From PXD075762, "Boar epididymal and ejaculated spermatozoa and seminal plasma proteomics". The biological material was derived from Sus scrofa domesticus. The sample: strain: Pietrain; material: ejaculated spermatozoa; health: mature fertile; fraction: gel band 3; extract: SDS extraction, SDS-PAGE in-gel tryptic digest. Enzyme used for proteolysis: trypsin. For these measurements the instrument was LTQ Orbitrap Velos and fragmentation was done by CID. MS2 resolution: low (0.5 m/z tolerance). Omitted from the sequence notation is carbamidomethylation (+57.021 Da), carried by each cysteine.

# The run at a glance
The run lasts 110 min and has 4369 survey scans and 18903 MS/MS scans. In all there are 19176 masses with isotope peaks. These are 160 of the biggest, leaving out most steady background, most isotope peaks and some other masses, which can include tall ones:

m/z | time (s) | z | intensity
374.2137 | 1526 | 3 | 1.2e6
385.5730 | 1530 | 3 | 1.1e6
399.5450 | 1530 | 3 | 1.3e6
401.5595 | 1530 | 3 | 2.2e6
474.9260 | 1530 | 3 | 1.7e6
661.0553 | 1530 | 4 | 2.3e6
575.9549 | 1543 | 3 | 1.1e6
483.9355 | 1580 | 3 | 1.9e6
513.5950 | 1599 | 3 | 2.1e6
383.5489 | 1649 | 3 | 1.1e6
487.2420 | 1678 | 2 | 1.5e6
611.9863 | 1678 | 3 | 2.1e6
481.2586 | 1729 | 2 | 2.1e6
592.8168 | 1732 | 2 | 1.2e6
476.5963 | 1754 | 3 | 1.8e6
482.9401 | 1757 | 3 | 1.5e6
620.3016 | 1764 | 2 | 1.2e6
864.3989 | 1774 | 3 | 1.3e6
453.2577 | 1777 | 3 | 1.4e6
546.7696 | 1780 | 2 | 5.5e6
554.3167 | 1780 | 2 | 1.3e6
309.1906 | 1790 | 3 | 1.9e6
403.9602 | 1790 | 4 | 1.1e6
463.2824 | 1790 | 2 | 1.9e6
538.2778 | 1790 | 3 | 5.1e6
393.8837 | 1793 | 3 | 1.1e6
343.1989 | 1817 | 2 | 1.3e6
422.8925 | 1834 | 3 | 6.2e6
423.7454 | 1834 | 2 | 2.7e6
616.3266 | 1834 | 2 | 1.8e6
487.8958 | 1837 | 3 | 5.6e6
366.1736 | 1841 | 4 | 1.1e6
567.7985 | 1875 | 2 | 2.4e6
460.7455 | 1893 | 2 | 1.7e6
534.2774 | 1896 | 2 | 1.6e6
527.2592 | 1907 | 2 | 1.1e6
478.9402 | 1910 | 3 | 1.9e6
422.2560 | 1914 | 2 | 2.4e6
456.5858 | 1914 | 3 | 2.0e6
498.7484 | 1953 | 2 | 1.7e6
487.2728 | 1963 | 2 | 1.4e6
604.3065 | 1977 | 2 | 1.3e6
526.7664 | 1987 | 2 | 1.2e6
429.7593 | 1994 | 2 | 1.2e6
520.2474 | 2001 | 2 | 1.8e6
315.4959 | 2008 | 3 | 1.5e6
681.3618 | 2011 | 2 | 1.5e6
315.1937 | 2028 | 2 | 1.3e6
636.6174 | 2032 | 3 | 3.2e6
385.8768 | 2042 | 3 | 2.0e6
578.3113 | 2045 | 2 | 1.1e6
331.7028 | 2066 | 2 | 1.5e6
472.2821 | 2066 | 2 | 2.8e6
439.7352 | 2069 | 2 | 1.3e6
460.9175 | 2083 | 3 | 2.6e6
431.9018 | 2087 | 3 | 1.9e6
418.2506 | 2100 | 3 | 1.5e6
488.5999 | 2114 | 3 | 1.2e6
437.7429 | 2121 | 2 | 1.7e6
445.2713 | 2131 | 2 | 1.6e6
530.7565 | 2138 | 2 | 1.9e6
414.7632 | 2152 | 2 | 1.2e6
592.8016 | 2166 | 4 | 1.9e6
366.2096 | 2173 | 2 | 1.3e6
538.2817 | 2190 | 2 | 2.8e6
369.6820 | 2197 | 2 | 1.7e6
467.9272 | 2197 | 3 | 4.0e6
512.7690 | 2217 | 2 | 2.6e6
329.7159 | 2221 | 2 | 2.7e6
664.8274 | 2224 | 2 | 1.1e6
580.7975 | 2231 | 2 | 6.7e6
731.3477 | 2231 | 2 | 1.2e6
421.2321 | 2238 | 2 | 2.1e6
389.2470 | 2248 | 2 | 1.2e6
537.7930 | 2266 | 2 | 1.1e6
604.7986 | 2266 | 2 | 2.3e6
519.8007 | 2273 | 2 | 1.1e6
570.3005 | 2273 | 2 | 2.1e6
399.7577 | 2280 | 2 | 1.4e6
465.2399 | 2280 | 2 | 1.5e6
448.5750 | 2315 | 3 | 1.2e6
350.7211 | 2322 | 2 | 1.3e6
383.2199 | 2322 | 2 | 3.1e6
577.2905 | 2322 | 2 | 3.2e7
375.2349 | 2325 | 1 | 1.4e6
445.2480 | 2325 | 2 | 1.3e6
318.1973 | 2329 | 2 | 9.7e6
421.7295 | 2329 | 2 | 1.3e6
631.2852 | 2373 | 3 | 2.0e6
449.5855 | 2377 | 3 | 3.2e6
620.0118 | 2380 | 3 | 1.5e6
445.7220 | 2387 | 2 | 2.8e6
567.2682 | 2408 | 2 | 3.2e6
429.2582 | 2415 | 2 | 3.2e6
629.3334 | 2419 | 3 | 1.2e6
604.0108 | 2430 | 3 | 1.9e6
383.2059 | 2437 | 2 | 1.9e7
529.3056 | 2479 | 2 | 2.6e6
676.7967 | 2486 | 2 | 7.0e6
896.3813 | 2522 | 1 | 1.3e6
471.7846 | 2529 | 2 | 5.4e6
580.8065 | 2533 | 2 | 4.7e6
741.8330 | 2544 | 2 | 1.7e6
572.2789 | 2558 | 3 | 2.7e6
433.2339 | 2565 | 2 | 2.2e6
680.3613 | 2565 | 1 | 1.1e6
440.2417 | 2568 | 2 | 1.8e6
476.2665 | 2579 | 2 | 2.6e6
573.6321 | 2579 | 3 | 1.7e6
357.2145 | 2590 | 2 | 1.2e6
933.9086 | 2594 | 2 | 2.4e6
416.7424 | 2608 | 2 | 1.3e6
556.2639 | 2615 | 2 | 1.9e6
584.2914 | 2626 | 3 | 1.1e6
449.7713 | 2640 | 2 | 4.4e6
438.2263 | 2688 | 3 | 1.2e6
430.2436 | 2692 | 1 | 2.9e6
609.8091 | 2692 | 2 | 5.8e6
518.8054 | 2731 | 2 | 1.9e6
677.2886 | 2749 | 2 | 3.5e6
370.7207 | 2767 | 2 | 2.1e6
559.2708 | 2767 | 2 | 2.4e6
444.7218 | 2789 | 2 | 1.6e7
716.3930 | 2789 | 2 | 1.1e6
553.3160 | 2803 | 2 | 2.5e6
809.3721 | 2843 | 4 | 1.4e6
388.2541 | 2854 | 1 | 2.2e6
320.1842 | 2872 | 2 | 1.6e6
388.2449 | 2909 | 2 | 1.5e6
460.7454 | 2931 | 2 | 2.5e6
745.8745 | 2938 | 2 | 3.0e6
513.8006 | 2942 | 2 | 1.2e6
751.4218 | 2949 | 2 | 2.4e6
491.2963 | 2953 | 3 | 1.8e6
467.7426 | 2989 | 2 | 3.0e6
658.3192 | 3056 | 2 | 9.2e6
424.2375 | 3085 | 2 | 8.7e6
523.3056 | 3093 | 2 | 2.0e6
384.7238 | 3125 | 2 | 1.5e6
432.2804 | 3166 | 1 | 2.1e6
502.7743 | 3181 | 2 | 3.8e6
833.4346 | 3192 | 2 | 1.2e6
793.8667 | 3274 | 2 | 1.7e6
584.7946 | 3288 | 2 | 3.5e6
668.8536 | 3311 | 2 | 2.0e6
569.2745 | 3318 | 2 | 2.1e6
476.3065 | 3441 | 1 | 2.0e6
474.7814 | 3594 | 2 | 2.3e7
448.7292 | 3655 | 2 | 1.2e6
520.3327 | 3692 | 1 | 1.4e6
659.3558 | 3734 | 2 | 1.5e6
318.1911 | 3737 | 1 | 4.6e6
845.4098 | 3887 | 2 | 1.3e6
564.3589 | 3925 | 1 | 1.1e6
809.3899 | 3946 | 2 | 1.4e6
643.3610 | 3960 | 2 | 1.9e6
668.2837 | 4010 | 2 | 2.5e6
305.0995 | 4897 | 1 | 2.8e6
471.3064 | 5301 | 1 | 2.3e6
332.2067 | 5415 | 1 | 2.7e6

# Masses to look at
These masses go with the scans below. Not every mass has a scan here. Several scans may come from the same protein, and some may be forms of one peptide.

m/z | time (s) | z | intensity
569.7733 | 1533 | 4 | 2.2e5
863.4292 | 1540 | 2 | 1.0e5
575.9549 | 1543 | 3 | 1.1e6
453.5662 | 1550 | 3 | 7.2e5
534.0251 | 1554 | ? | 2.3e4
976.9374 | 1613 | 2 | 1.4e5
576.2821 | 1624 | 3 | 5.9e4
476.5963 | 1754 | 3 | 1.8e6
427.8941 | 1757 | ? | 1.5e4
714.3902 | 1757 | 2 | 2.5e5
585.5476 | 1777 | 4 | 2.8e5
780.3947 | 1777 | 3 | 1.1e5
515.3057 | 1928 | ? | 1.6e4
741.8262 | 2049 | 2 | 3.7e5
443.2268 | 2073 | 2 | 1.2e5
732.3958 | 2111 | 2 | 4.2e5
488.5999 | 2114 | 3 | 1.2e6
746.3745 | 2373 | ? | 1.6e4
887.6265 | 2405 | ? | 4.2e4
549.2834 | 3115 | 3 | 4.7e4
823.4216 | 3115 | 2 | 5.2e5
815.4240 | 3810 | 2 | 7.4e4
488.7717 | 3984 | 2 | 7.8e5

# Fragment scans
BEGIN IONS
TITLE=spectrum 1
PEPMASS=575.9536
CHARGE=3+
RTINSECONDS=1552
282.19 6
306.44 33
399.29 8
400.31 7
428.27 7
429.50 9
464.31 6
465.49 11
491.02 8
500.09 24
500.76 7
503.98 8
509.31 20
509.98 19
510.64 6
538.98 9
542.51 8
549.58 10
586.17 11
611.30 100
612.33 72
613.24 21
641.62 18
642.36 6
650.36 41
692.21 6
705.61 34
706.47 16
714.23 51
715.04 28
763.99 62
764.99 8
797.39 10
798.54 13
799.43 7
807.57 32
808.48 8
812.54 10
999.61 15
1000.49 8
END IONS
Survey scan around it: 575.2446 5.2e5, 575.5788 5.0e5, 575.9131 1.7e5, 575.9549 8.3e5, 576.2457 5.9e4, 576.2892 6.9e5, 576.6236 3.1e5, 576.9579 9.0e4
Peak identities: 282.19 is b3-H2O, 306.44 is y5^2, 399.29 is y3, 428.27 is b4, 465.49 is b9^2, 542.51 is y10^2, 549.58 is b11-H2O^2, 586.17 is y11^2, 611.30 is y5, 692.21 is y6-H2O, 714.23 is y13^2, 797.39 is y7
Hits:
- LSVQQSSQASVPDSHR (prob. 0.90)
Protein: Amine oxidase (A0A8D0VJG3)

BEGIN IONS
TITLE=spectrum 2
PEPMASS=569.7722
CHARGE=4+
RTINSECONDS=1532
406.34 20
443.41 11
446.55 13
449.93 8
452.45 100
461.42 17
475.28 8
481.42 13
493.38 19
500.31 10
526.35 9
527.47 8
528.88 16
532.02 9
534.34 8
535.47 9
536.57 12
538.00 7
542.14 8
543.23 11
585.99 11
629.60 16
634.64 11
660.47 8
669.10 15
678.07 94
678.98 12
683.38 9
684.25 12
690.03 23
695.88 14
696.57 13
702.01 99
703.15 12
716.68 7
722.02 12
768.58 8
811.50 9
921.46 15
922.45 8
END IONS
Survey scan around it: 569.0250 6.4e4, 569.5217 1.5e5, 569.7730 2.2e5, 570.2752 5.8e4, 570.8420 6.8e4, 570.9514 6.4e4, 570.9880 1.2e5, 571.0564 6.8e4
Peak identities: 406.34 is y7^2, 449.93 is y8^2, 452.45 is y13^3, 461.42 is b9^2, 481.42 is y14^3, 493.38 is y9^2, 500.31 is y4, 528.88 is y10^2, 585.99 is y11^2, 629.60 is y12^2, 660.47 is b6, 678.07 is y13^2, 702.01 is y20^3, 811.50 is y7, 921.46 is b9, 922.45 is b9 M+1
Hits:
- TASRPFSSSPSNASSPDVTHSR at M+1 (prob. 0.65)
- TASRPFSSSPSN(+0.98)ASSPDVTHSR (prob. 0.30)
Either deamidation, or the instrument picked a heavier isotope.
Protein: Amine oxidase (A0A8D0VJG3)

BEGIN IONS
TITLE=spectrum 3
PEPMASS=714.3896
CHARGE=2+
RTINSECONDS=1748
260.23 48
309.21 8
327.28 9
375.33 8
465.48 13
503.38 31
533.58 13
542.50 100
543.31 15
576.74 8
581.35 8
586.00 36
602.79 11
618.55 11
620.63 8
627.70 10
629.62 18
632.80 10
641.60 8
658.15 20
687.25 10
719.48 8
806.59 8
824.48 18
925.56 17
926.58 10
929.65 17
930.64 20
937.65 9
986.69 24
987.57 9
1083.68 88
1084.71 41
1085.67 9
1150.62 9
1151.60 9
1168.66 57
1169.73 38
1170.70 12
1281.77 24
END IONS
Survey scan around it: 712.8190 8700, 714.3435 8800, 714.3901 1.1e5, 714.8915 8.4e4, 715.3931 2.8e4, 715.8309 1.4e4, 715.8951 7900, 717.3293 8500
Peak identities: 260.23 is y2, 327.28 is b4-H2O, 375.33 is y3, 465.48 is y8^2, 503.38 is y4, 533.58 is y10-H2O^2, 542.50 is y10^2, 586.00 is y11^2, 618.55 is y5, 620.63 is y12-H2O^2, 629.62 is y12^2, 641.60 is b13^2, 658.15 is y13^2, 719.48 is y6, 925.56 is b10, 926.58 is b10 M+1, 929.65 is y8, 986.69 is y9, 987.57 is y9 M+1, 1083.68 is y10, 1084.71 is y10 M+1, 1150.62 is b12-H2O, 1168.66 is b12, 1169.73 is b12 M+1, 1170.70 is y11, 1281.77 is b13
Hits:
- LGSSPGPITDKDIK (prob. 0.99)
Protein: Amine oxidase (A0A8D0VJG3)

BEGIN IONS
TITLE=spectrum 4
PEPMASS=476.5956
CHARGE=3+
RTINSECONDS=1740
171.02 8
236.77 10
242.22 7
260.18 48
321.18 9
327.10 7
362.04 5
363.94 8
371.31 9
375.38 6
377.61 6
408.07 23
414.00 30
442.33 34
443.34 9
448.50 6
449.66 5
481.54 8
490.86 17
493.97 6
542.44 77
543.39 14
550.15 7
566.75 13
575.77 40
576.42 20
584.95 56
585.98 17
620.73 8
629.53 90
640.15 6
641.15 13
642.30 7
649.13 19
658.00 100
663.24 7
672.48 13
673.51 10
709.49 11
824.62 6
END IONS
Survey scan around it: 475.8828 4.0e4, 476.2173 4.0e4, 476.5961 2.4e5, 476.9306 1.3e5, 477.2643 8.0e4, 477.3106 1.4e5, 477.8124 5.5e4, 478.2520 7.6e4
Same neutral mass as scan 3, in a different charge state and at about the same time. Recurring here: scan 3's y2, y3, y10^2, y12^2 and y13^2.
Peak identities: 171.02 is b2, 242.22 is y2-H2O, 260.18 is y2, 327.10 is b4-H2O, 362.04 is y10^3, 375.38 is y3, 442.33 is b5, 443.34 is b5 M+1, 493.97 is y9^2, 542.44 is y10^2, 575.77 is b12-H2O^2, 584.95 is b12^2, 629.53 is y12^2, 649.13 is y13-H2O^2, 658.00 is y13^2, 709.49 is b8
Hits:
- LGSSPGPITDKDIK (prob. 0.99)
Protein: Amine oxidase (A0A8D0VJG3)

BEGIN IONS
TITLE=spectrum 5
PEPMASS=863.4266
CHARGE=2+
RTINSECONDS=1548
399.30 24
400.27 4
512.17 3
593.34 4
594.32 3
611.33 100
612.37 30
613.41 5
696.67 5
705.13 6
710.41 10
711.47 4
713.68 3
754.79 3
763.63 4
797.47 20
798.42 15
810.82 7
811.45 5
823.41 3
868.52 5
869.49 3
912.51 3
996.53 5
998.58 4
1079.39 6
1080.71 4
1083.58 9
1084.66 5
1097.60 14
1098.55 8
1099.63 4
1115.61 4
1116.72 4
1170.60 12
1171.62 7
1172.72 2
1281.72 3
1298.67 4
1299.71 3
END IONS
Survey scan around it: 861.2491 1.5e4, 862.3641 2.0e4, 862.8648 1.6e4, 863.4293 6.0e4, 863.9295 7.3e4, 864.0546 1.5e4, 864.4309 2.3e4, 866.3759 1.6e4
The same neutral mass as scan 1, in a different charge state and at about the same time. Recurring here: scan 1's y3, y5 and y7.
Peak identities: 399.30 is y3, 593.34 is y5-H2O, 611.33 is y5, 612.37 is y5 M+1, 710.41 is y6, 711.47 is y6 M+1, 763.63 is y14^2, 797.47 is y7, 868.52 is y8, 869.49 is y8 M+1, 912.51 is b9-NH3, 996.53 is y9, 998.58 is b10-H2O, 1083.58 is y10, 1084.66 is y10 M+1, 1097.60 is b11-H2O, 1115.61 is b11, 1170.60 is y11, 1171.62 is y11 M+1, 1281.72 is y12-NH3, 1298.67 is y12
Hits:
- LSVQQSSQASVPDSHR (prob. 0.99)
Protein: Amine oxidase (A0A8D0VJG3)

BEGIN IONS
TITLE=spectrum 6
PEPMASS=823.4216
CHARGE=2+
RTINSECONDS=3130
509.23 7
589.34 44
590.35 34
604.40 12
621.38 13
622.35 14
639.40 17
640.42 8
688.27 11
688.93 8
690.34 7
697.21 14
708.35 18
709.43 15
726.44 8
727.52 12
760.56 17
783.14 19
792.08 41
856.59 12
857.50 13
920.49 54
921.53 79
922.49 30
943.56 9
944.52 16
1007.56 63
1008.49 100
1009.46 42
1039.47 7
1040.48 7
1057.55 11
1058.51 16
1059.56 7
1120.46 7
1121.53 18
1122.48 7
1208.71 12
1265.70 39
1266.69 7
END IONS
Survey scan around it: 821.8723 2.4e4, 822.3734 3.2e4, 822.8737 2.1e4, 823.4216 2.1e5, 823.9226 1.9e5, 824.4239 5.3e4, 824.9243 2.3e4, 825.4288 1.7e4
Peak identities: 509.23 is b6-NH3, 589.34 is y5, 604.40 is y11^2, 621.38 is b7-H2O, 622.35 is b7-NH3, 639.40 is b7, 640.42 is b7 M+1, 697.21 is y13^2, 708.35 is b8-H2O, 726.44 is b8, 920.49 is y8, 1007.56 is y9, 1039.47 is b11-H2O, 1040.48 is b11-NH3, 1057.55 is b11, 1120.46 is y10
Hits:
- GPVQGSISPSM(+15.99)PGFLR (prob. 0.90)
Protein: Amine oxidase (A0A8D0VJG3)

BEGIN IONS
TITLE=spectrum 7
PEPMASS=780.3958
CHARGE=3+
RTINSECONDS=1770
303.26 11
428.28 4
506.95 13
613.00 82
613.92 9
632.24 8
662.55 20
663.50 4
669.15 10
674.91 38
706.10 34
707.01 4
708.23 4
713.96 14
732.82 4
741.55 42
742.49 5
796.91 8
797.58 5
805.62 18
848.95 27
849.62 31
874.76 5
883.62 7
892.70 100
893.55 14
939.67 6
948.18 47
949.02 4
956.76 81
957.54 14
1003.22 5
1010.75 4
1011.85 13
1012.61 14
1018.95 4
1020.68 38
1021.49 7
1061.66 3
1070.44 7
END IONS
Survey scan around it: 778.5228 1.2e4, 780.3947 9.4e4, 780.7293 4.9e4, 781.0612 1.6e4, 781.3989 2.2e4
Relative to scan 1, this peptide measures about 613.33 Da heavier. Shared peaks include scan 1's b4. Moved by the same mass, divided by the ion's charge: scan 1's y3 to 1012.61 (y8 here), y5^2 to 613.00 (y10^2 here), y10^2 to 848.95 (y15^2 here), y11^2 to 892.70 (y16^2 here), y13^2 to 1020.68 (y18^2 here).
Peak identities: 303.26 is y2, 428.28 is b4, 506.95 is y8^2, 613.00 is y10^2, 662.55 is y11^2, 706.10 is y12^2, 713.96 is y19^3, 741.55 is y13^2, 805.62 is y14^2, 848.95 is y15^2, 883.62 is y16-H2O^2, 892.70 is y16^2, 956.76 is y17^2, 1011.85 is y18-H2O^2 or y18-NH3^2, 1012.61 is y8, 1018.95 is b19^2, 1020.68 is y18^2, 1070.44 is y19^2
Hits:
- LSVQQSSQASVPDSHRLSEQR (prob. 0.99)
Protein: Amine oxidase (A0A8D0VJG3)

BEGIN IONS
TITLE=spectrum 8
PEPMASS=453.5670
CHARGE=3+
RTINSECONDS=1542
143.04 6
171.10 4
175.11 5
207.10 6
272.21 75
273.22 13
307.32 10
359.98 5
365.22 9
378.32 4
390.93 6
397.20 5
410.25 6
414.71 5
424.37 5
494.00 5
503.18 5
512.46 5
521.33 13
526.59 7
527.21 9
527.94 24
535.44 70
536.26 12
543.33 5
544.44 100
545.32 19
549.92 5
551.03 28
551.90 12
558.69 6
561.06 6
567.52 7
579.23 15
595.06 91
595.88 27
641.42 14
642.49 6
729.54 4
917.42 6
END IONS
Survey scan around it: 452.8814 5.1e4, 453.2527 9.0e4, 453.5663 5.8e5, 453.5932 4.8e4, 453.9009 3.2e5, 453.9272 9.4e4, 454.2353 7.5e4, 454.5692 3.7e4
Peak identities: 143.04 is a2, 171.10 is b2, 175.11 is y1, 272.21 is y2, 359.98 is y6^2, 535.44 is b10-H2O^2, 544.44 is b10^2, 551.03 is y9^2, 595.06 is y10^2, 641.42 is b6, 642.49 is b6 M+1
Hits:
- GLSNRIPM(+15.99)SDPR (prob. 0.99)
Protein: Amine oxidase (A0A8D0VJG3)

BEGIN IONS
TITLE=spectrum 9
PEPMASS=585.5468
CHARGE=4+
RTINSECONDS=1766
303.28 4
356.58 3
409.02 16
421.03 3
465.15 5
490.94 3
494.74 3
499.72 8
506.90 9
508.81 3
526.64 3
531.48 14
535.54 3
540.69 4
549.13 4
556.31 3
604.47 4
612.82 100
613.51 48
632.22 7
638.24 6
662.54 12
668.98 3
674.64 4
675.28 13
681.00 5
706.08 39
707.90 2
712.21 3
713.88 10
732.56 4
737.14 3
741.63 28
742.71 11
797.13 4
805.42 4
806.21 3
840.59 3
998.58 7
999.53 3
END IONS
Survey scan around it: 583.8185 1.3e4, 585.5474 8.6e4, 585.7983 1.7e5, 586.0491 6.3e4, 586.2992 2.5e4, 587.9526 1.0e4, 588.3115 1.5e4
Same neutral mass as scan 7, in a different charge state and at about the same time. Shared peaks include that scan's y2, y8^2, y10^2, y11^2, y12^2, y13^2, y14^2 and y19^3.
Peak identities: 303.28 is y2, 409.02 is y10^3, 499.72 is b10-H2O^2, 506.90 is y8^2, 508.81 is b10^2, 531.48 is y14-H2O^3, 556.31 is b5, 612.82 is y10^2, 662.54 is y11^2, 706.08 is y12^2, 713.88 is y19^3, 741.63 is y13^2, 805.42 is y14^2, 998.58 is b10-H2O, 999.53 is b10-H2O M+1
Hits:
- LSVQQSSQASVPDSHRLSEQR (prob. 0.99)
Protein: Amine oxidase (A0A8D0VJG3)

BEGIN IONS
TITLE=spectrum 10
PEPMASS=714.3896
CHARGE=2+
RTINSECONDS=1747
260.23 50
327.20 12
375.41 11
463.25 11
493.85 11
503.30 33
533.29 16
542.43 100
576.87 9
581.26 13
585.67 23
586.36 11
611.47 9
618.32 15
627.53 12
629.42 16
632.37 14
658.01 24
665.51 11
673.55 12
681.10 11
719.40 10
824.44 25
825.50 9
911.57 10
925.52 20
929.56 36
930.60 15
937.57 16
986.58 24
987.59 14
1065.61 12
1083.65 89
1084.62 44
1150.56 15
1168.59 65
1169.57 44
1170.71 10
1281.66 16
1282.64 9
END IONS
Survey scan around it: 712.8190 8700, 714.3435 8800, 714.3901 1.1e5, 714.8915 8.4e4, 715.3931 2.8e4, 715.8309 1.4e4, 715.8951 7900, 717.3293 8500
The same precursor as scan 3 and at about the same time. Recurring here: that scan's y6, y8, y9, y10, y10^2, y11, y12^2 and y13^2.
Peak identities: 260.23 is y2, 327.20 is b4-H2O, 375.41 is y3, 493.85 is y9^2, 503.30 is y4, 533.29 is y10-H2O^2, 542.43 is y10^2, 618.32 is y5, 629.42 is y12^2, 658.01 is y13^2, 719.40 is y6, 911.57 is y8-H2O, 925.52 is b10, 929.56 is y8, 930.60 is y8 M+1, 986.58 is y9, 987.59 is y9 M+1, 1065.61 is y10-H2O, 1083.65 is y10, 1084.62 is y10 M+1, 1150.56 is b12-H2O, 1168.59 is b12, 1169.57 is b12 M+1, 1170.71 is y11, 1281.66 is b13, 1282.64 is b13 M+1
Hits:
- LGSSPGPITDKDIK (prob. 0.99)
Protein: Amine oxidase (A0A8D0VJG3)

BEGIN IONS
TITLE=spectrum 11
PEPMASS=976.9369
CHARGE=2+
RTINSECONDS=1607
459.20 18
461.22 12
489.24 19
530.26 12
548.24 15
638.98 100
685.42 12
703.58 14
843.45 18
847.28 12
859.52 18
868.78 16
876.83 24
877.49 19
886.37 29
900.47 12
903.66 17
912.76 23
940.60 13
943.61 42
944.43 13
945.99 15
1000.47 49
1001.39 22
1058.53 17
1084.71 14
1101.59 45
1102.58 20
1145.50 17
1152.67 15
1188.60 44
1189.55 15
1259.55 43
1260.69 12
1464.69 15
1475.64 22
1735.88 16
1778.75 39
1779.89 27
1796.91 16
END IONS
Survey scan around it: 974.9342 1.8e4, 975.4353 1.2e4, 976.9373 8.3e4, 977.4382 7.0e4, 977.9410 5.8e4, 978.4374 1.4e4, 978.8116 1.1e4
Peak identities: 461.22 is b4, 489.24 is y4, 530.26 is b5-H2O, 548.24 is b5, 638.98 is y14^2, 685.42 is y6-NH3, 703.58 is y15^2, 876.83 is y18^2, 886.37 is y9-NH3, 903.66 is y9 or y19-H2O^2, 912.76 is y19^2, 1000.47 is y11-NH3, 1001.39 is y11-NH3 M+1, 1101.59 is y12-NH3, 1102.58 is y12-NH3 M+1, 1188.60 is y13-NH3, 1189.55 is y13-NH3 M+1, 1259.55 is y14-NH3, 1260.69 is y14-NH3 M+1, 1464.69 is b16, 1475.64 is y16-NH3, 1735.88 is y18-NH3, 1778.75 is b19, 1779.89 is b19 M+1
Hits:
- (+42.01)-SAPYSEASTGGGGSGRQGER (prob. 0.90)
Protein: Amine oxidase (A0A8D0VJG3)

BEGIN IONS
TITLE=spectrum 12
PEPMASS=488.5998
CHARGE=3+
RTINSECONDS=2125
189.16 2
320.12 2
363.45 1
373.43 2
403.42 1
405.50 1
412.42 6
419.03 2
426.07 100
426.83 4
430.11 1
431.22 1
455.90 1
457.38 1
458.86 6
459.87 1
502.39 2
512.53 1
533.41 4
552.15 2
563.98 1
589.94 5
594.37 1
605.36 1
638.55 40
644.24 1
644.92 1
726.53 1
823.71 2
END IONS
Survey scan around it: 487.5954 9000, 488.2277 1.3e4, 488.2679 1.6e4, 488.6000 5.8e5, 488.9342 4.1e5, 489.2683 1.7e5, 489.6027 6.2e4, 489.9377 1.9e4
Peak identities: 373.43 is y3, 412.42 is y7^2, 426.07 is y11^3, 502.39 is y4, 533.41 is y9^2, 589.94 is y10^2, 638.55 is y11^2
Hits:
- STPLLEPSHEVVR (prob. 0.99)
Protein: Amine oxidase (A0A8D0VJG3)

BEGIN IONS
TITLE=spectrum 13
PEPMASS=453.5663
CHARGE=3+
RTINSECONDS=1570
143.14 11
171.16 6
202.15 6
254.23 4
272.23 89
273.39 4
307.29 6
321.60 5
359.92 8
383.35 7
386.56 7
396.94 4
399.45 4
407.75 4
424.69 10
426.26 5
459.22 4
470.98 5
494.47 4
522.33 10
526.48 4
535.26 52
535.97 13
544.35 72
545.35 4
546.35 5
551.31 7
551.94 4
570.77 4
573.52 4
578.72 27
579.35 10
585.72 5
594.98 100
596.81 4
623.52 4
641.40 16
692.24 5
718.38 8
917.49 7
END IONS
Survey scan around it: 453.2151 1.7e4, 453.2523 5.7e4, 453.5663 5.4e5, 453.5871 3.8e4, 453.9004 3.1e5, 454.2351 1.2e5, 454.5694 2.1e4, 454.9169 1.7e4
The same precursor as scan 8 and at about the same time. Shared peaks include that scan's b2, b6, b10^2, y2, y6^2, y9^2 and y10^2.
Peak identities: 143.14 is a2, 171.16 is b2, 254.23 is y2-H2O, 272.23 is y2, 359.92 is y6^2, 494.47 is y8^2, 535.26 is b10-H2O^2, 544.35 is b10^2, 551.31 is y9^2, 594.98 is y10^2, 641.40 is b6, 718.38 is y6
Hits:
- GLSNRIPM(+15.99)SDPR (prob. 0.90)
Protein: Amine oxidase (A0A8D0VJG3)

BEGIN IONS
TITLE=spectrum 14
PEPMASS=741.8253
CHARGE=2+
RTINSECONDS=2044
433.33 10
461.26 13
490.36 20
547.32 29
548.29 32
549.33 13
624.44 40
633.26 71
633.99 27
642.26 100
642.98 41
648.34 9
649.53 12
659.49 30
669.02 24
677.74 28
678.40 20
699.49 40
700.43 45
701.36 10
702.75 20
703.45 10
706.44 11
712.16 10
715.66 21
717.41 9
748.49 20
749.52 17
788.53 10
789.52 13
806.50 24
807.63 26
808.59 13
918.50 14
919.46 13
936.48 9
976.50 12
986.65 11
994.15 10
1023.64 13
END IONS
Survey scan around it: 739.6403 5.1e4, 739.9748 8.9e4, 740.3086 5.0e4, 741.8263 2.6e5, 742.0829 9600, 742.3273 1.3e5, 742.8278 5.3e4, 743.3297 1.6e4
Peak identities: 433.33 is y5, 461.26 is b4, 490.36 is y6, 547.32 is y7, 548.29 is b5, 549.33 is b5 M+1, 642.26 is y14^2, 648.34 is y8, 717.41 is y9-H2O, 748.49 is b7, 806.50 is y10, 918.50 is b9-H2O or y11-NH3, 936.48 is b9
Hits:
- (+42.01)-SAPYSEASTGGGGSGR (prob. 0.99)
Protein: Amine oxidase (A0A8D0VJG3)

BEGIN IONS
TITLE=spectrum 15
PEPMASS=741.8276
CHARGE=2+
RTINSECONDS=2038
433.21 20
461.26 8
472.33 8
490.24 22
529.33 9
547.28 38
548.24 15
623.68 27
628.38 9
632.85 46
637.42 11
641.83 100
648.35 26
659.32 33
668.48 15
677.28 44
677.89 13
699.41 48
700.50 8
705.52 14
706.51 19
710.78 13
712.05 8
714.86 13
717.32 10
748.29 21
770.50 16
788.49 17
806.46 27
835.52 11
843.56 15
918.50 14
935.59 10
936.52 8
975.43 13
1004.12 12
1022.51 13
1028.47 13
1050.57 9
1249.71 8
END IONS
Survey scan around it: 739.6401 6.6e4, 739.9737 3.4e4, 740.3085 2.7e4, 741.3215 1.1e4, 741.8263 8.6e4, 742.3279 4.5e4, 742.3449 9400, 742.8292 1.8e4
The same precursor as scan 14 and at about the same time. Shared peaks include that scan's b5, b7, y5, y6, y7, y8, y10 and y14^2.
Peak identities: 433.21 is y5, 461.26 is b4, 472.33 is y6-H2O, 490.24 is y6, 529.33 is y7-H2O, 547.28 is y7, 548.24 is b5, 632.85 is y14-H2O^2, 641.83 is y14^2, 648.35 is y8, 659.32 is b6-H2O, 668.48 is y15-H2O^2, 677.28 is b6, 717.32 is y9-H2O, 748.29 is b7, 806.46 is y10, 975.43 is b10-H2O, 1022.51 is y12, 1050.57 is b11
Hits:
- (+42.01)-SAPYSEASTGGGGSGR (prob. 0.99)
Protein: Amine oxidase (A0A8D0VJG3)

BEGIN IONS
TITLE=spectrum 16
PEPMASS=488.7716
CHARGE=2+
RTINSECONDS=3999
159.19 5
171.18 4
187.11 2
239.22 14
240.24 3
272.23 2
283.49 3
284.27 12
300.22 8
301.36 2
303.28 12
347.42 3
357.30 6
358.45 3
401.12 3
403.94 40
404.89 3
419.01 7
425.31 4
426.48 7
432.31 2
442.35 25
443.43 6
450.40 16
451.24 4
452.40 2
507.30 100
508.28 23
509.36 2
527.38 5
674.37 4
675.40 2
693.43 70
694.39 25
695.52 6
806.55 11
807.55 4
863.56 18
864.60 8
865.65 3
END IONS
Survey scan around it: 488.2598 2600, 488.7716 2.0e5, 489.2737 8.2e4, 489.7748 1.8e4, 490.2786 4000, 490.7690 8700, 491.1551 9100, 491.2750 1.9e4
Peak identities: 159.19 is imm(W), 171.18 is b2, 284.27 is b3, 303.28 is y3, 347.42 is y6^2, 403.94 is y7^2, 442.35 is a4, 450.40 is y4, 451.24 is y4 M+1, 507.30 is y5, 508.28 is y5 M+1, 527.38 is b5, 674.37 is b6, 693.43 is y6, 694.39 is y6 M+1, 806.55 is y7, 807.55 is y7 M+1, 863.56 is y8, 864.60 is y8 M+1
Hits:
- IGLWGFGAR (prob. 0.99)
Protein: Amine oxidase (A0A8D0VJG3)

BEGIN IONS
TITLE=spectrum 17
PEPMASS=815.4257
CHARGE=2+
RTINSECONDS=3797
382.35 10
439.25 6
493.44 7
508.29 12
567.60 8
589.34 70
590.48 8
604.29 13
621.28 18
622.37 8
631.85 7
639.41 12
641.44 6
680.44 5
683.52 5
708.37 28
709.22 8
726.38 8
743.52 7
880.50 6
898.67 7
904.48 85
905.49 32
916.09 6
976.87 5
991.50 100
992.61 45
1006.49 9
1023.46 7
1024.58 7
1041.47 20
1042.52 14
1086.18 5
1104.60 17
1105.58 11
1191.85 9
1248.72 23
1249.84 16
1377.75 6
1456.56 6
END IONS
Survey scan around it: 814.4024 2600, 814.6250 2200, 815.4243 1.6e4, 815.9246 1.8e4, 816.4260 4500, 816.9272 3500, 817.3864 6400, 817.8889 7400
Compared with scan 6, the neutral mass is about 15.99 Da lighter. The peaks in common include that scan's b7, b8 and y5. Shifted by that mass: scan 6's b11 to 1041.47, y8 to 904.48, y9 to 991.50, y10 to 1104.60.
Peak identities: 382.35 is b4, 439.25 is b5, 508.29 is b6-H2O, 589.34 is y5, 590.48 is y5 M+1, 621.28 is b7-H2O, 639.41 is b7, 708.37 is b8-H2O, 709.22 is b8-H2O M+1, 726.38 is b8, 904.48 is y8, 905.49 is y8 M+1, 991.50 is y9, 992.61 is y9 M+1, 1023.46 is b11-H2O, 1024.58 is b11-NH3, 1041.47 is b11, 1042.52 is b11 M+1, 1104.60 is y10, 1105.58 is y10 M+1, 1248.72 is y12, 1249.84 is y12 M+1
Hits:
- GPVQGSISPSMPGFLR (prob. 0.90)
Protein: Amine oxidase (A0A8D0VJG3)

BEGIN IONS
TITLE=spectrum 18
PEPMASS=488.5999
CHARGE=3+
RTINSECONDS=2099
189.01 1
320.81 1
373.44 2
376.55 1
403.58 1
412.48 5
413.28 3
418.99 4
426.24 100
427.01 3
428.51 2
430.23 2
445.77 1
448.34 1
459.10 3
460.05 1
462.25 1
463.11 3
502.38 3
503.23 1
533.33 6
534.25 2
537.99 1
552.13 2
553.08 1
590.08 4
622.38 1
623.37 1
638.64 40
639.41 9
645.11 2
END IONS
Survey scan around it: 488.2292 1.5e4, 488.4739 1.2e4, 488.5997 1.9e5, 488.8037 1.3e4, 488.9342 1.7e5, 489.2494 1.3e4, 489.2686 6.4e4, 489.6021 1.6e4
The same precursor as scan 12 and at about the same time. Recurring here: that scan's y4, y7^2, y9^2, y10^2, y11^2 and y11^3.
Peak identities: 412.48 is y7^2, 426.24 is y11^3, 502.38 is y4, 503.23 is y4 M+1, 533.33 is y9^2, 590.08 is y10^2, 638.64 is y11^2
Hits:
- STPLLEPSHEVVR (prob. 0.99)
Protein: Amine oxidase (A0A8D0VJG3)

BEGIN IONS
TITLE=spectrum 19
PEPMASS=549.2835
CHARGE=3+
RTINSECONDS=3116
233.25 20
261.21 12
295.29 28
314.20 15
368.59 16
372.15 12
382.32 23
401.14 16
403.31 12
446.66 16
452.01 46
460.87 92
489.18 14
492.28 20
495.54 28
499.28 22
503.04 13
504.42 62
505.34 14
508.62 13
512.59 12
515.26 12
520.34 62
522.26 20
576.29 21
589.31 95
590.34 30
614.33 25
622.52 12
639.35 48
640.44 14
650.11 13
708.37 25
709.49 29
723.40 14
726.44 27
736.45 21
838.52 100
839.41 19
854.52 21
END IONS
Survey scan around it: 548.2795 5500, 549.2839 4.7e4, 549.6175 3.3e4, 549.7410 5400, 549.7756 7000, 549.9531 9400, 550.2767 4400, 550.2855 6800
The same neutral mass as scan 6, at another charge and at about the same time. Recurring here: scan 6's b7, b8 and y5.
Peak identities: 295.29 is y5^2, 382.32 is b4, 460.87 is y8^2, 492.28 is y4, 504.42 is y9^2, 520.34 is b11-H2O^2, 589.31 is y5, 590.34 is y5 M+1, 639.35 is b7, 640.44 is b7 M+1, 708.37 is b8-H2O, 726.44 is b8, 736.45 is y6
Hits:
- GPVQGSISPSM(+15.99)PGFLR (prob. 0.90)
Protein: Amine oxidase (A0A8D0VJG3)

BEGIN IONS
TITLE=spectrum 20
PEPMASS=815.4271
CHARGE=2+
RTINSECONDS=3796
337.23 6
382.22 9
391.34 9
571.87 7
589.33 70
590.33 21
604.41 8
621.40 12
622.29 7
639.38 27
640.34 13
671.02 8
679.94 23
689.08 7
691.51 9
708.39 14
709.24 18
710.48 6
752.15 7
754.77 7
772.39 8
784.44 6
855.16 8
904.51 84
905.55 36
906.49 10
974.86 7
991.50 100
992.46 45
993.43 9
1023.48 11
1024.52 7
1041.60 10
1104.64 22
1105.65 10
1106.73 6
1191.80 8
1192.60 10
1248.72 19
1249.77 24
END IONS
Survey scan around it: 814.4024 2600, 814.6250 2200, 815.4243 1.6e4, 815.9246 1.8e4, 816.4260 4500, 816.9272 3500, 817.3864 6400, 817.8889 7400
The same precursor as scan 17 and at about the same time. Shared peaks include scan 17's b4, b7, b11, y5, y8, y9, y10 and y12.
Peak identities: 382.22 is b4, 589.33 is y5, 590.33 is y5 M+1, 621.40 is b7-H2O, 639.38 is b7, 640.34 is b7 M+1, 679.94 is y13-H2O^2, 689.08 is y13^2, 708.39 is b8-H2O, 904.51 is y8, 905.55 is y8 M+1, 991.50 is y9, 992.46 is y9 M+1, 1023.48 is b11-H2O, 1041.60 is b11, 1104.64 is y10, 1105.65 is y10 M+1, 1191.80 is y11, 1248.72 is y12
Hits:
- GPVQGSISPSMPGFLR (prob. 0.90)
Protein: Amine oxidase (A0A8D0VJG3)

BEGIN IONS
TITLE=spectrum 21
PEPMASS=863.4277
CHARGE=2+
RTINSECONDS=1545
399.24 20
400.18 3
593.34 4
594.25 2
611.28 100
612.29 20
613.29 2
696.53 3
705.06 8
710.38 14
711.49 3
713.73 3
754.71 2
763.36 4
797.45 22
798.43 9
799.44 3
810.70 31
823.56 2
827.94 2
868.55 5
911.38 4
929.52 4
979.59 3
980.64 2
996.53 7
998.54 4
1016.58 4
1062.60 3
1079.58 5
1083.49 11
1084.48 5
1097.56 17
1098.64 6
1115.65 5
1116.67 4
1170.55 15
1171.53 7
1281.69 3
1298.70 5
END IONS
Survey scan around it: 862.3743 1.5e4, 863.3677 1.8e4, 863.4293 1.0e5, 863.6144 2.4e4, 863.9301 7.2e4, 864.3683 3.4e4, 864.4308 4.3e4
The same neutral mass as scan 1, in a different charge state and at about the same time. Recurring here: that scan's y3, y5 and y7.
Peak identities: 399.24 is y3, 400.18 is y3 M+1, 593.34 is y5-H2O, 611.28 is y5, 612.29 is y5 M+1, 705.06 is y13-H2O^2, 710.38 is y6, 711.49 is y6 M+1, 763.36 is y14^2, 797.45 is y7, 798.43 is y7 M+1, 868.55 is y8, 929.52 is b9, 979.59 is y9-NH3, 996.53 is y9, 998.54 is b10-H2O, 1016.58 is b10, 1083.49 is y10, 1084.48 is y10 M+1, 1097.56 is b11-H2O, 1115.65 is b11, 1116.67 is b11 M+1, 1170.55 is y11, 1171.53 is y11 M+1, 1281.69 is y12-NH3, 1298.70 is y12
Hits:
- LSVQQSSQASVPDSHR (prob. 0.99)
Protein: Amine oxidase (A0A8D0VJG3)

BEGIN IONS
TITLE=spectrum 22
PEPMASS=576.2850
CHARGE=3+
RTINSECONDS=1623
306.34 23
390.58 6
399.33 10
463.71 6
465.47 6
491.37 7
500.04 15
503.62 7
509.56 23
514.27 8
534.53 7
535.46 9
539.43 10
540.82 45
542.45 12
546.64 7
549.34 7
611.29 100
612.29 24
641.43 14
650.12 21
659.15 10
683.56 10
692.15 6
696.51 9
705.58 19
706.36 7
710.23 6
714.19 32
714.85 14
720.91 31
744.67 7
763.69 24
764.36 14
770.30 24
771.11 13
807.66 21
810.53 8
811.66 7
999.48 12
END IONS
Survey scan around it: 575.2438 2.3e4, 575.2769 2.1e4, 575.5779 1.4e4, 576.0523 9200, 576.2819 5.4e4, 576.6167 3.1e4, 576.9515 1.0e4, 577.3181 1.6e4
Peak identities: 306.34 is y5^2, 399.33 is y3 or y7^2, 509.56 is b10^2 or y14^3, 514.27 is y4, 539.43 is b5-H2O, 542.45 is y10^2, 611.29 is y5, 612.29 is y5 M+1, 641.43 is y12-H2O^2, 650.12 is y12^2, 710.23 is y6, 714.19 is y13^2, 763.69 is y14^2, 807.66 is y15^2, 999.48 is b10-H2O
Hits:
- LSVQQ(+0.98)SSQASVPDSHR (prob. 0.40)
- LSVQ(+0.98)QSSQASVPDSHR (prob. 0.30)
- LSVQQSSQ(+0.98)ASVPDSHR (prob. 0.25)
These differ only in where the modification sits.
Protein: Amine oxidase (A0A8D0VJG3)

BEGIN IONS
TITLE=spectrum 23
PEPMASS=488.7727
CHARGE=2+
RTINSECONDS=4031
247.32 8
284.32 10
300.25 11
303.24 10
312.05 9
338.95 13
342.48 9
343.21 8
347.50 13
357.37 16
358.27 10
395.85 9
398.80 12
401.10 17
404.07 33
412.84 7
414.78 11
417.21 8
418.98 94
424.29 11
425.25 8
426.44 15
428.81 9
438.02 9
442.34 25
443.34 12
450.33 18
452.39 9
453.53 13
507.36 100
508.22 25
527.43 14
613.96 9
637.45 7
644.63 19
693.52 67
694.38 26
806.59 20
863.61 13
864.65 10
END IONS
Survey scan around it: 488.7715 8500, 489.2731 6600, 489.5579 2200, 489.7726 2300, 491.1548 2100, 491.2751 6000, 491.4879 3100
Same precursor as scan 16. Recurring here: scan 16's y3, y4, y5, y6, y6^2, y7, y7^2 and y8.
Peak identities: 284.32 is b3, 303.24 is y3, 347.50 is y6^2, 404.07 is y7^2, 450.33 is y4, 452.39 is b4-H2O, 507.36 is y5, 508.22 is y5 M+1, 527.43 is b5, 693.52 is y6, 694.38 is y6 M+1, 806.59 is y7, 863.61 is y8
Hits:
- IGLWGFGAR (prob. 0.99)
Protein: Amine oxidase (A0A8D0VJG3)

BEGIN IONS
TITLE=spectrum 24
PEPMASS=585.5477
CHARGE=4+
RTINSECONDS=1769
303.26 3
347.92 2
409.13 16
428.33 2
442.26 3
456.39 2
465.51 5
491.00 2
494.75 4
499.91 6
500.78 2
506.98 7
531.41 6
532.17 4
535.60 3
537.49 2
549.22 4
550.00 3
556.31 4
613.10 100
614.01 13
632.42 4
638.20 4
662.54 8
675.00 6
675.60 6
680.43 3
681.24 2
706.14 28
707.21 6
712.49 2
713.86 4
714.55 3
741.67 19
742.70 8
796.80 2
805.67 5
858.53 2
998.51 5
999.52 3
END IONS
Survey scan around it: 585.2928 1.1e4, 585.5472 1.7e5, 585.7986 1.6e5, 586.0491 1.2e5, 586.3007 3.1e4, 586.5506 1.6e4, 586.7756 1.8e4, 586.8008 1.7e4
Same precursor as scan 9 and at about the same time. Shared peaks include scan 9's b5, y2, y10^2, y10^3, y11^2, y12^2, y13^2 and y14^2.
Peak identities: 303.26 is y2, 409.13 is y10^3, 428.33 is b4, 556.31 is b5, 613.10 is y10^2, 632.42 is y5, 662.54 is y11^2, 706.14 is y12^2, 741.67 is y13^2, 805.67 is y14^2, 858.53 is b8, 998.51 is b10-H2O
Hits:
- LSVQQSSQASVPDSHRLSEQR (prob. 0.99)
Protein: Amine oxidase (A0A8D0VJG3)

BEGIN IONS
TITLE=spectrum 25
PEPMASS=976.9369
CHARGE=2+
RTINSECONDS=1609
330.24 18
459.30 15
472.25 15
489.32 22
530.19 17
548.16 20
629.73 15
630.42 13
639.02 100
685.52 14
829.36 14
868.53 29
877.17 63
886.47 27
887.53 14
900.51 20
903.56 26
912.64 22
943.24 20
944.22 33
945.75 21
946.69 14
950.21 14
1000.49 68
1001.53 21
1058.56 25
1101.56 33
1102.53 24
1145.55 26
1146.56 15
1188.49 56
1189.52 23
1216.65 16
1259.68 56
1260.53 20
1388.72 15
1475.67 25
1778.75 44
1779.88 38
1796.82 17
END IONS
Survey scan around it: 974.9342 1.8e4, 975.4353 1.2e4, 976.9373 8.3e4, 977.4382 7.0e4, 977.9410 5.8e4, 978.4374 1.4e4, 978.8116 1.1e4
The same precursor as scan 11 and at about the same time. Recurring here: scan 11's b5, b19, y4, y14^2, y18^2 and y19^2.
Peak identities: 472.25 is y4-NH3, 489.32 is y4, 530.19 is b5-H2O, 548.16 is b5, 639.02 is y14^2, 685.52 is y6-NH3, 829.36 is y8-NH3, 877.17 is y18^2, 886.47 is y9-NH3, 887.53 is y9-NH3 M+1, 903.56 is y9, 912.64 is y19^2, 1000.49 is y11-NH3, 1001.53 is y11-NH3 M+1, 1101.56 is y12-NH3, 1102.53 is y12-NH3 M+1, 1188.49 is y13-NH3, 1189.52 is y13-NH3 M+1, 1259.68 is y14-NH3, 1260.53 is y14-NH3 M+1, 1388.72 is y15-NH3, 1475.67 is y16-NH3, 1778.75 is b19, 1779.88 is b19 M+1
Hits:
- (+42.01)-SAPYSEASTGGGGSGRQGER (prob. 0.90)
Protein: Amine oxidase (A0A8D0VJG3)

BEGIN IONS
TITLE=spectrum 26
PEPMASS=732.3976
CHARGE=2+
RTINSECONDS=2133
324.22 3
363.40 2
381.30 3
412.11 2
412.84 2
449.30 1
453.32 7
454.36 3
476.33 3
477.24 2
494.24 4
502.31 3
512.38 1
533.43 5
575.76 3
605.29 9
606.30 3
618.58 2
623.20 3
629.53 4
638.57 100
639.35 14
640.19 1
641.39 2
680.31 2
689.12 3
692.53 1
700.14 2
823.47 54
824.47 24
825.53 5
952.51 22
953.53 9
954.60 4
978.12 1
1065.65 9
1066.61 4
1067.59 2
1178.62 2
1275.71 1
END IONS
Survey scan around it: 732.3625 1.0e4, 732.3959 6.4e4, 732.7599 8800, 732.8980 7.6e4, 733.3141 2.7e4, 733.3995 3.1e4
The same neutral mass as scan 18, in a different charge state. Shared peaks include that scan's y4, y9^2 and y11^2.
Peak identities: 381.30 is b4-H2O, 494.24 is b5-H2O, 502.31 is y4, 512.38 is b5, 533.43 is y9^2, 629.53 is y11-H2O^2, 638.57 is y11^2, 639.35 is y5, 640.19 is y5 M+1, 641.39 is b6, 689.12 is y12^2, 823.47 is y7, 824.47 is y7 M+1, 952.51 is y8, 953.53 is y8 M+1, 1065.65 is y9, 1066.61 is y9 M+1
Hits:
- STPLLEPSHEVVR (prob. 0.99)
Protein: Amine oxidase (A0A8D0VJG3)

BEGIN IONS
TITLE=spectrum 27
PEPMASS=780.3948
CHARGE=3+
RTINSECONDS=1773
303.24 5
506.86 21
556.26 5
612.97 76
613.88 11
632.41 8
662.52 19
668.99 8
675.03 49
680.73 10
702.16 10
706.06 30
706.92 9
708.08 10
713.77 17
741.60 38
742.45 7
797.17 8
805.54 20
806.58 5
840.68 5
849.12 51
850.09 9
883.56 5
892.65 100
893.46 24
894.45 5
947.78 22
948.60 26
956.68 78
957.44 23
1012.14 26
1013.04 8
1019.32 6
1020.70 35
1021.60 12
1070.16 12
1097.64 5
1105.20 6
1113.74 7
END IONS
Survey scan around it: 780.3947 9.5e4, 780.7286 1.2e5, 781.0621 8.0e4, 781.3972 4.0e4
The same neutral mass as scan 24, in a different charge state and at about the same time. The peaks in common include scan 24's b5, y2, y5, y10^2, y11^2, y12^2, y13^2 and y14^2.
Peak identities: 303.24 is y2, 506.86 is y8^2, 556.26 is b5, 612.97 is y10^2, 632.41 is y5, 662.52 is y11^2, 680.73 is y18^3, 706.06 is y12^2, 708.08 is b14^2, 713.77 is y19^3, 741.60 is y13^2, 805.54 is y14^2, 849.12 is y15^2, 883.56 is y16-H2O^2, 892.65 is y16^2, 956.68 is y17^2, 1019.32 is b19^2, 1020.70 is y18^2, 1070.16 is y19^2, 1097.64 is b11-H2O, 1113.74 is y20^2
Hits:
- LSVQQSSQASVPDSHRLSEQR (prob. 0.99)
Protein: Amine oxidase (A0A8D0VJG3)

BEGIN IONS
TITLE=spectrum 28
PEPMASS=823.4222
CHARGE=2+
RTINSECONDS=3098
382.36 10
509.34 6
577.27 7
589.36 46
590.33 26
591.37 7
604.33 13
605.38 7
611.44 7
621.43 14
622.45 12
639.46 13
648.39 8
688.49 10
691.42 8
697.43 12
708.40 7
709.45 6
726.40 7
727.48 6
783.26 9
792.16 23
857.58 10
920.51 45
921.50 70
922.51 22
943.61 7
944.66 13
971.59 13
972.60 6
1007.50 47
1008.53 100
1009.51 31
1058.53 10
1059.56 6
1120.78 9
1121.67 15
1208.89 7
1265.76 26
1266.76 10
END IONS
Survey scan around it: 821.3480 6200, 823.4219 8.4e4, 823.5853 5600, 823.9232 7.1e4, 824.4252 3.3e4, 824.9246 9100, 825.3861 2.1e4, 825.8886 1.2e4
The same neutral mass as scan 19, in a different charge state and at about the same time. Shared peaks include scan 19's b4, b7, b8 and y5.
Peak identities: 382.36 is b4, 509.34 is b6-NH3, 589.36 is y5, 604.33 is y11^2, 611.44 is a7, 621.43 is b7-H2O, 639.46 is b7, 708.40 is b8-H2O, 726.40 is b8, 920.51 is y8, 1007.50 is y9, 1120.78 is y10
Hits:
- GPVQGSISPSM(+15.99)PGFLR (prob. 0.90)
Protein: Amine oxidase (A0A8D0VJG3)

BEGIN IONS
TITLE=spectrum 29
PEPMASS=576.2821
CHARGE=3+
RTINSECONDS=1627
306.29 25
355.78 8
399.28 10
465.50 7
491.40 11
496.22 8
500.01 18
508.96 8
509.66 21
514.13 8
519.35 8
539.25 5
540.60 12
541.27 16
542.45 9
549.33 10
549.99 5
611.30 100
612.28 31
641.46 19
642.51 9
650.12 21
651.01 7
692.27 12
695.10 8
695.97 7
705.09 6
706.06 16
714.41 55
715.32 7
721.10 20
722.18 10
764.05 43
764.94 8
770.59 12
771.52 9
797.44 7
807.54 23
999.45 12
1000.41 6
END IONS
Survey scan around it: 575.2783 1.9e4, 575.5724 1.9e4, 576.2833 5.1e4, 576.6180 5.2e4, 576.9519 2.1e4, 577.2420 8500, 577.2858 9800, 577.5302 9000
Peak identities: 306.29 is y5^2, 355.78 is y6^2, 399.28 is y3, 496.22 is y4-H2O, 509.66 is b10^2 or y14^3, 514.13 is y4, 539.25 is b5-H2O, 549.99 is b11-H2O^2, 611.30 is y5, 612.28 is y5 M+1, 641.46 is y12-H2O^2, 650.12 is y12^2, 692.27 is y6-H2O, 714.41 is y13^2, 764.05 is y14^2, 797.44 is y7, 807.54 is y15^2, 999.45 is b10-H2O
Hits:
- LSVQQ(+0.98)SSQASVPDSHR (prob. 0.40)
- LSVQ(+0.98)QSSQASVPDSHR (prob. 0.30)
- LSVQQSSQ(+0.98)ASVPDSHR (prob. 0.25)
These differ only in where the modification sits.
Protein: Amine oxidase (A0A8D0VJG3)

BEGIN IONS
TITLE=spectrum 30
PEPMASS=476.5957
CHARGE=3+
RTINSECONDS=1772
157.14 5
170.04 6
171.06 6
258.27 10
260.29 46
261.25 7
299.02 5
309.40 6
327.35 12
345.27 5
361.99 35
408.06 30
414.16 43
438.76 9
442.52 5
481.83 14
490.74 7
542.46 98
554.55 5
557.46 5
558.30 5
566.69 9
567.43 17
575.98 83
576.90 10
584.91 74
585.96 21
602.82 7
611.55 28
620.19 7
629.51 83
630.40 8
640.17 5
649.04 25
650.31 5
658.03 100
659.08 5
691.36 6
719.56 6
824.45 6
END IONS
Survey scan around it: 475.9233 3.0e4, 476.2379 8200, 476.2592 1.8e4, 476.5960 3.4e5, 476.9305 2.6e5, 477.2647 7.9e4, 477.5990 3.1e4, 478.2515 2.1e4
The same precursor as scan 4. Recurring here: scan 4's b12^2, y2, y10^2, y10^3, y12^2 and y13^2.
Peak identities: 258.27 is b3, 260.29 is y2, 327.35 is b4-H2O, 345.27 is b4, 361.99 is y10^3, 408.06 is y7-H2O^2 or y7-NH3^2, 542.46 is y10^2, 575.98 is b12-H2O^2, 584.91 is b12^2, 629.51 is y12^2, 649.04 is y13-H2O^2, 658.03 is y13^2, 691.36 is b8-H2O, 719.56 is y6
Hits:
- LGSSPGPITDKDIK (prob. 0.99)
Protein: Amine oxidase (A0A8D0VJG3)

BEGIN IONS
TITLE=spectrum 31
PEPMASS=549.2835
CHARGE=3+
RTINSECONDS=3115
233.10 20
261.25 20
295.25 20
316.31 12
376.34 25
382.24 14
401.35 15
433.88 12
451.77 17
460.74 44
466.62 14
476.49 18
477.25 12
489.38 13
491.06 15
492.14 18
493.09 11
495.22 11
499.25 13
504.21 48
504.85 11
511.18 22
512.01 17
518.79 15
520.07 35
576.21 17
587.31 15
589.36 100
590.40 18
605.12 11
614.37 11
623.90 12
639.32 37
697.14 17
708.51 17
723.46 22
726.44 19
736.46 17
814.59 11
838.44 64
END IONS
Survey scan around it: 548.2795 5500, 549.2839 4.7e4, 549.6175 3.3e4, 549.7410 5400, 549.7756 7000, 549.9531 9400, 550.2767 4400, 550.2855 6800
Same precursor as scan 19 and at about the same time. The peaks in common include that scan's b4, b7, b8, y4, y5, y5^2, y8^2 and y9^2.
Peak identities: 295.25 is y5^2, 382.24 is b4, 460.74 is y8^2, 492.14 is y4, 504.21 is y9^2, 589.36 is y5, 590.40 is y5 M+1, 639.32 is b7, 697.14 is y13^2, 726.44 is b8, 736.46 is y6 or b15^2
Hits:
- GPVQGSISPSM(+15.99)PGFLR (prob. 0.90)
Protein: Amine oxidase (A0A8D0VJG3)

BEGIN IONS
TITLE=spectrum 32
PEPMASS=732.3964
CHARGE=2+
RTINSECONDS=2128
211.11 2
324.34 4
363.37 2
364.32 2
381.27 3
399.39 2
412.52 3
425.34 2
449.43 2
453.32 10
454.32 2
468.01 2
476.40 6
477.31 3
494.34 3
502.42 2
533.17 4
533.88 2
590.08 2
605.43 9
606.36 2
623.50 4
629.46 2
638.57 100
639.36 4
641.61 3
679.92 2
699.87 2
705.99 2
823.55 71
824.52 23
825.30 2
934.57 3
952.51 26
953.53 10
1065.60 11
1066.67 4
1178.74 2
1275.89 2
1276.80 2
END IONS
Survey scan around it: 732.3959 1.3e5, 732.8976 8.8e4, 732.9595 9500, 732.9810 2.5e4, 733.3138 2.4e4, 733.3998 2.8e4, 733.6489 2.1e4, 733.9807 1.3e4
Same neutral mass as scan 18, at another charge and at about the same time. Recurring here: scan 18's y4, y7^2, y10^2 and y11^2.
Peak identities: 381.27 is b4-H2O, 412.52 is y7^2, 468.01 is y8-H2O^2, 494.34 is b5-H2O, 502.42 is y4, 590.08 is y10^2, 623.50 is b6-H2O, 629.46 is y11-H2O^2, 638.57 is y11^2, 641.61 is b6, 823.55 is y7, 824.52 is y7 M+1, 952.51 is y8, 953.53 is y8 M+1, 1065.60 is y9, 1066.67 is y9 M+1, 1275.89 is y11, 1276.80 is y11 M+1
Hits:
- STPLLEPSHEVVR (prob. 0.99)
Protein: Amine oxidase (A0A8D0VJG3)

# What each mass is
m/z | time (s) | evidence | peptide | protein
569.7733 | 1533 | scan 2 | TASRPFSSSPSNASSPDVTHSR at M+1 (uncertain) | Amine oxidase (A0A8D0VJG3)
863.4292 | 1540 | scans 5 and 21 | LSVQQSSQASVPDSHR | Amine oxidase (A0A8D0VJG3)
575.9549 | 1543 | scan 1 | LSVQQSSQASVPDSHR | Amine oxidase (A0A8D0VJG3)
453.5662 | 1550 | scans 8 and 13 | GLSNRIPM(+15.99)SDPR | Amine oxidase (A0A8D0VJG3)
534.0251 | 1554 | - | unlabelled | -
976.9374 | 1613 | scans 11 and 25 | (+42.01)-SAPYSEASTGGGGSGRQGER | Amine oxidase (A0A8D0VJG3)
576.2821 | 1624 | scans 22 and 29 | LSVQQ(+0.98)SSQASVPDSHR (site uncertain) | Amine oxidase (A0A8D0VJG3)
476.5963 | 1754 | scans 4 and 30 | LGSSPGPITDKDIK | Amine oxidase (A0A8D0VJG3)
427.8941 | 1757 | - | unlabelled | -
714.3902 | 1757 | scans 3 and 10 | LGSSPGPITDKDIK | Amine oxidase (A0A8D0VJG3)
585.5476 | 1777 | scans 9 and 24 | LSVQQSSQASVPDSHRLSEQR | Amine oxidase (A0A8D0VJG3)
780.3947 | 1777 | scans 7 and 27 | LSVQQSSQASVPDSHRLSEQR | Amine oxidase (A0A8D0VJG3)
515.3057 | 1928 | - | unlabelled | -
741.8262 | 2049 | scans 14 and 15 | (+42.01)-SAPYSEASTGGGGSGR | Amine oxidase (A0A8D0VJG3)
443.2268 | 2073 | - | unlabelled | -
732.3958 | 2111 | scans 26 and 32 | STPLLEPSHEVVR | Amine oxidase (A0A8D0VJG3)
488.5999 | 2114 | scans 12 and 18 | STPLLEPSHEVVR | Amine oxidase (A0A8D0VJG3)
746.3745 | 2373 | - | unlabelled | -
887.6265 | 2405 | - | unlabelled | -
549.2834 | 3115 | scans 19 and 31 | GPVQGSISPSM(+15.99)PGFLR | Amine oxidase (A0A8D0VJG3)
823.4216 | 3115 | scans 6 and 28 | GPVQGSISPSM(+15.99)PGFLR | Amine oxidase (A0A8D0VJG3)
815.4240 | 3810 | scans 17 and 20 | GPVQGSISPSMPGFLR | Amine oxidase (A0A8D0VJG3)
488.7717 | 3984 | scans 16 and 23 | IGLWGFGAR | Amine oxidase (A0A8D0VJG3)

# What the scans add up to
- Scans 1, 2, 3, 4, 5, 6, 7, 8, 9, 10, 11, 12, 13, 14, 15, 16, 17, 18, 19, 20, 21, 22, 23, 24, 25, 26, 27, 28, 29, 30, 31 and 32: 10 peptides of Amine oxidase (A0A8D0VJG3). These scans cover residues 2-21, 58-79, 87-121, 185-200 and 245-278 of its 946 residues.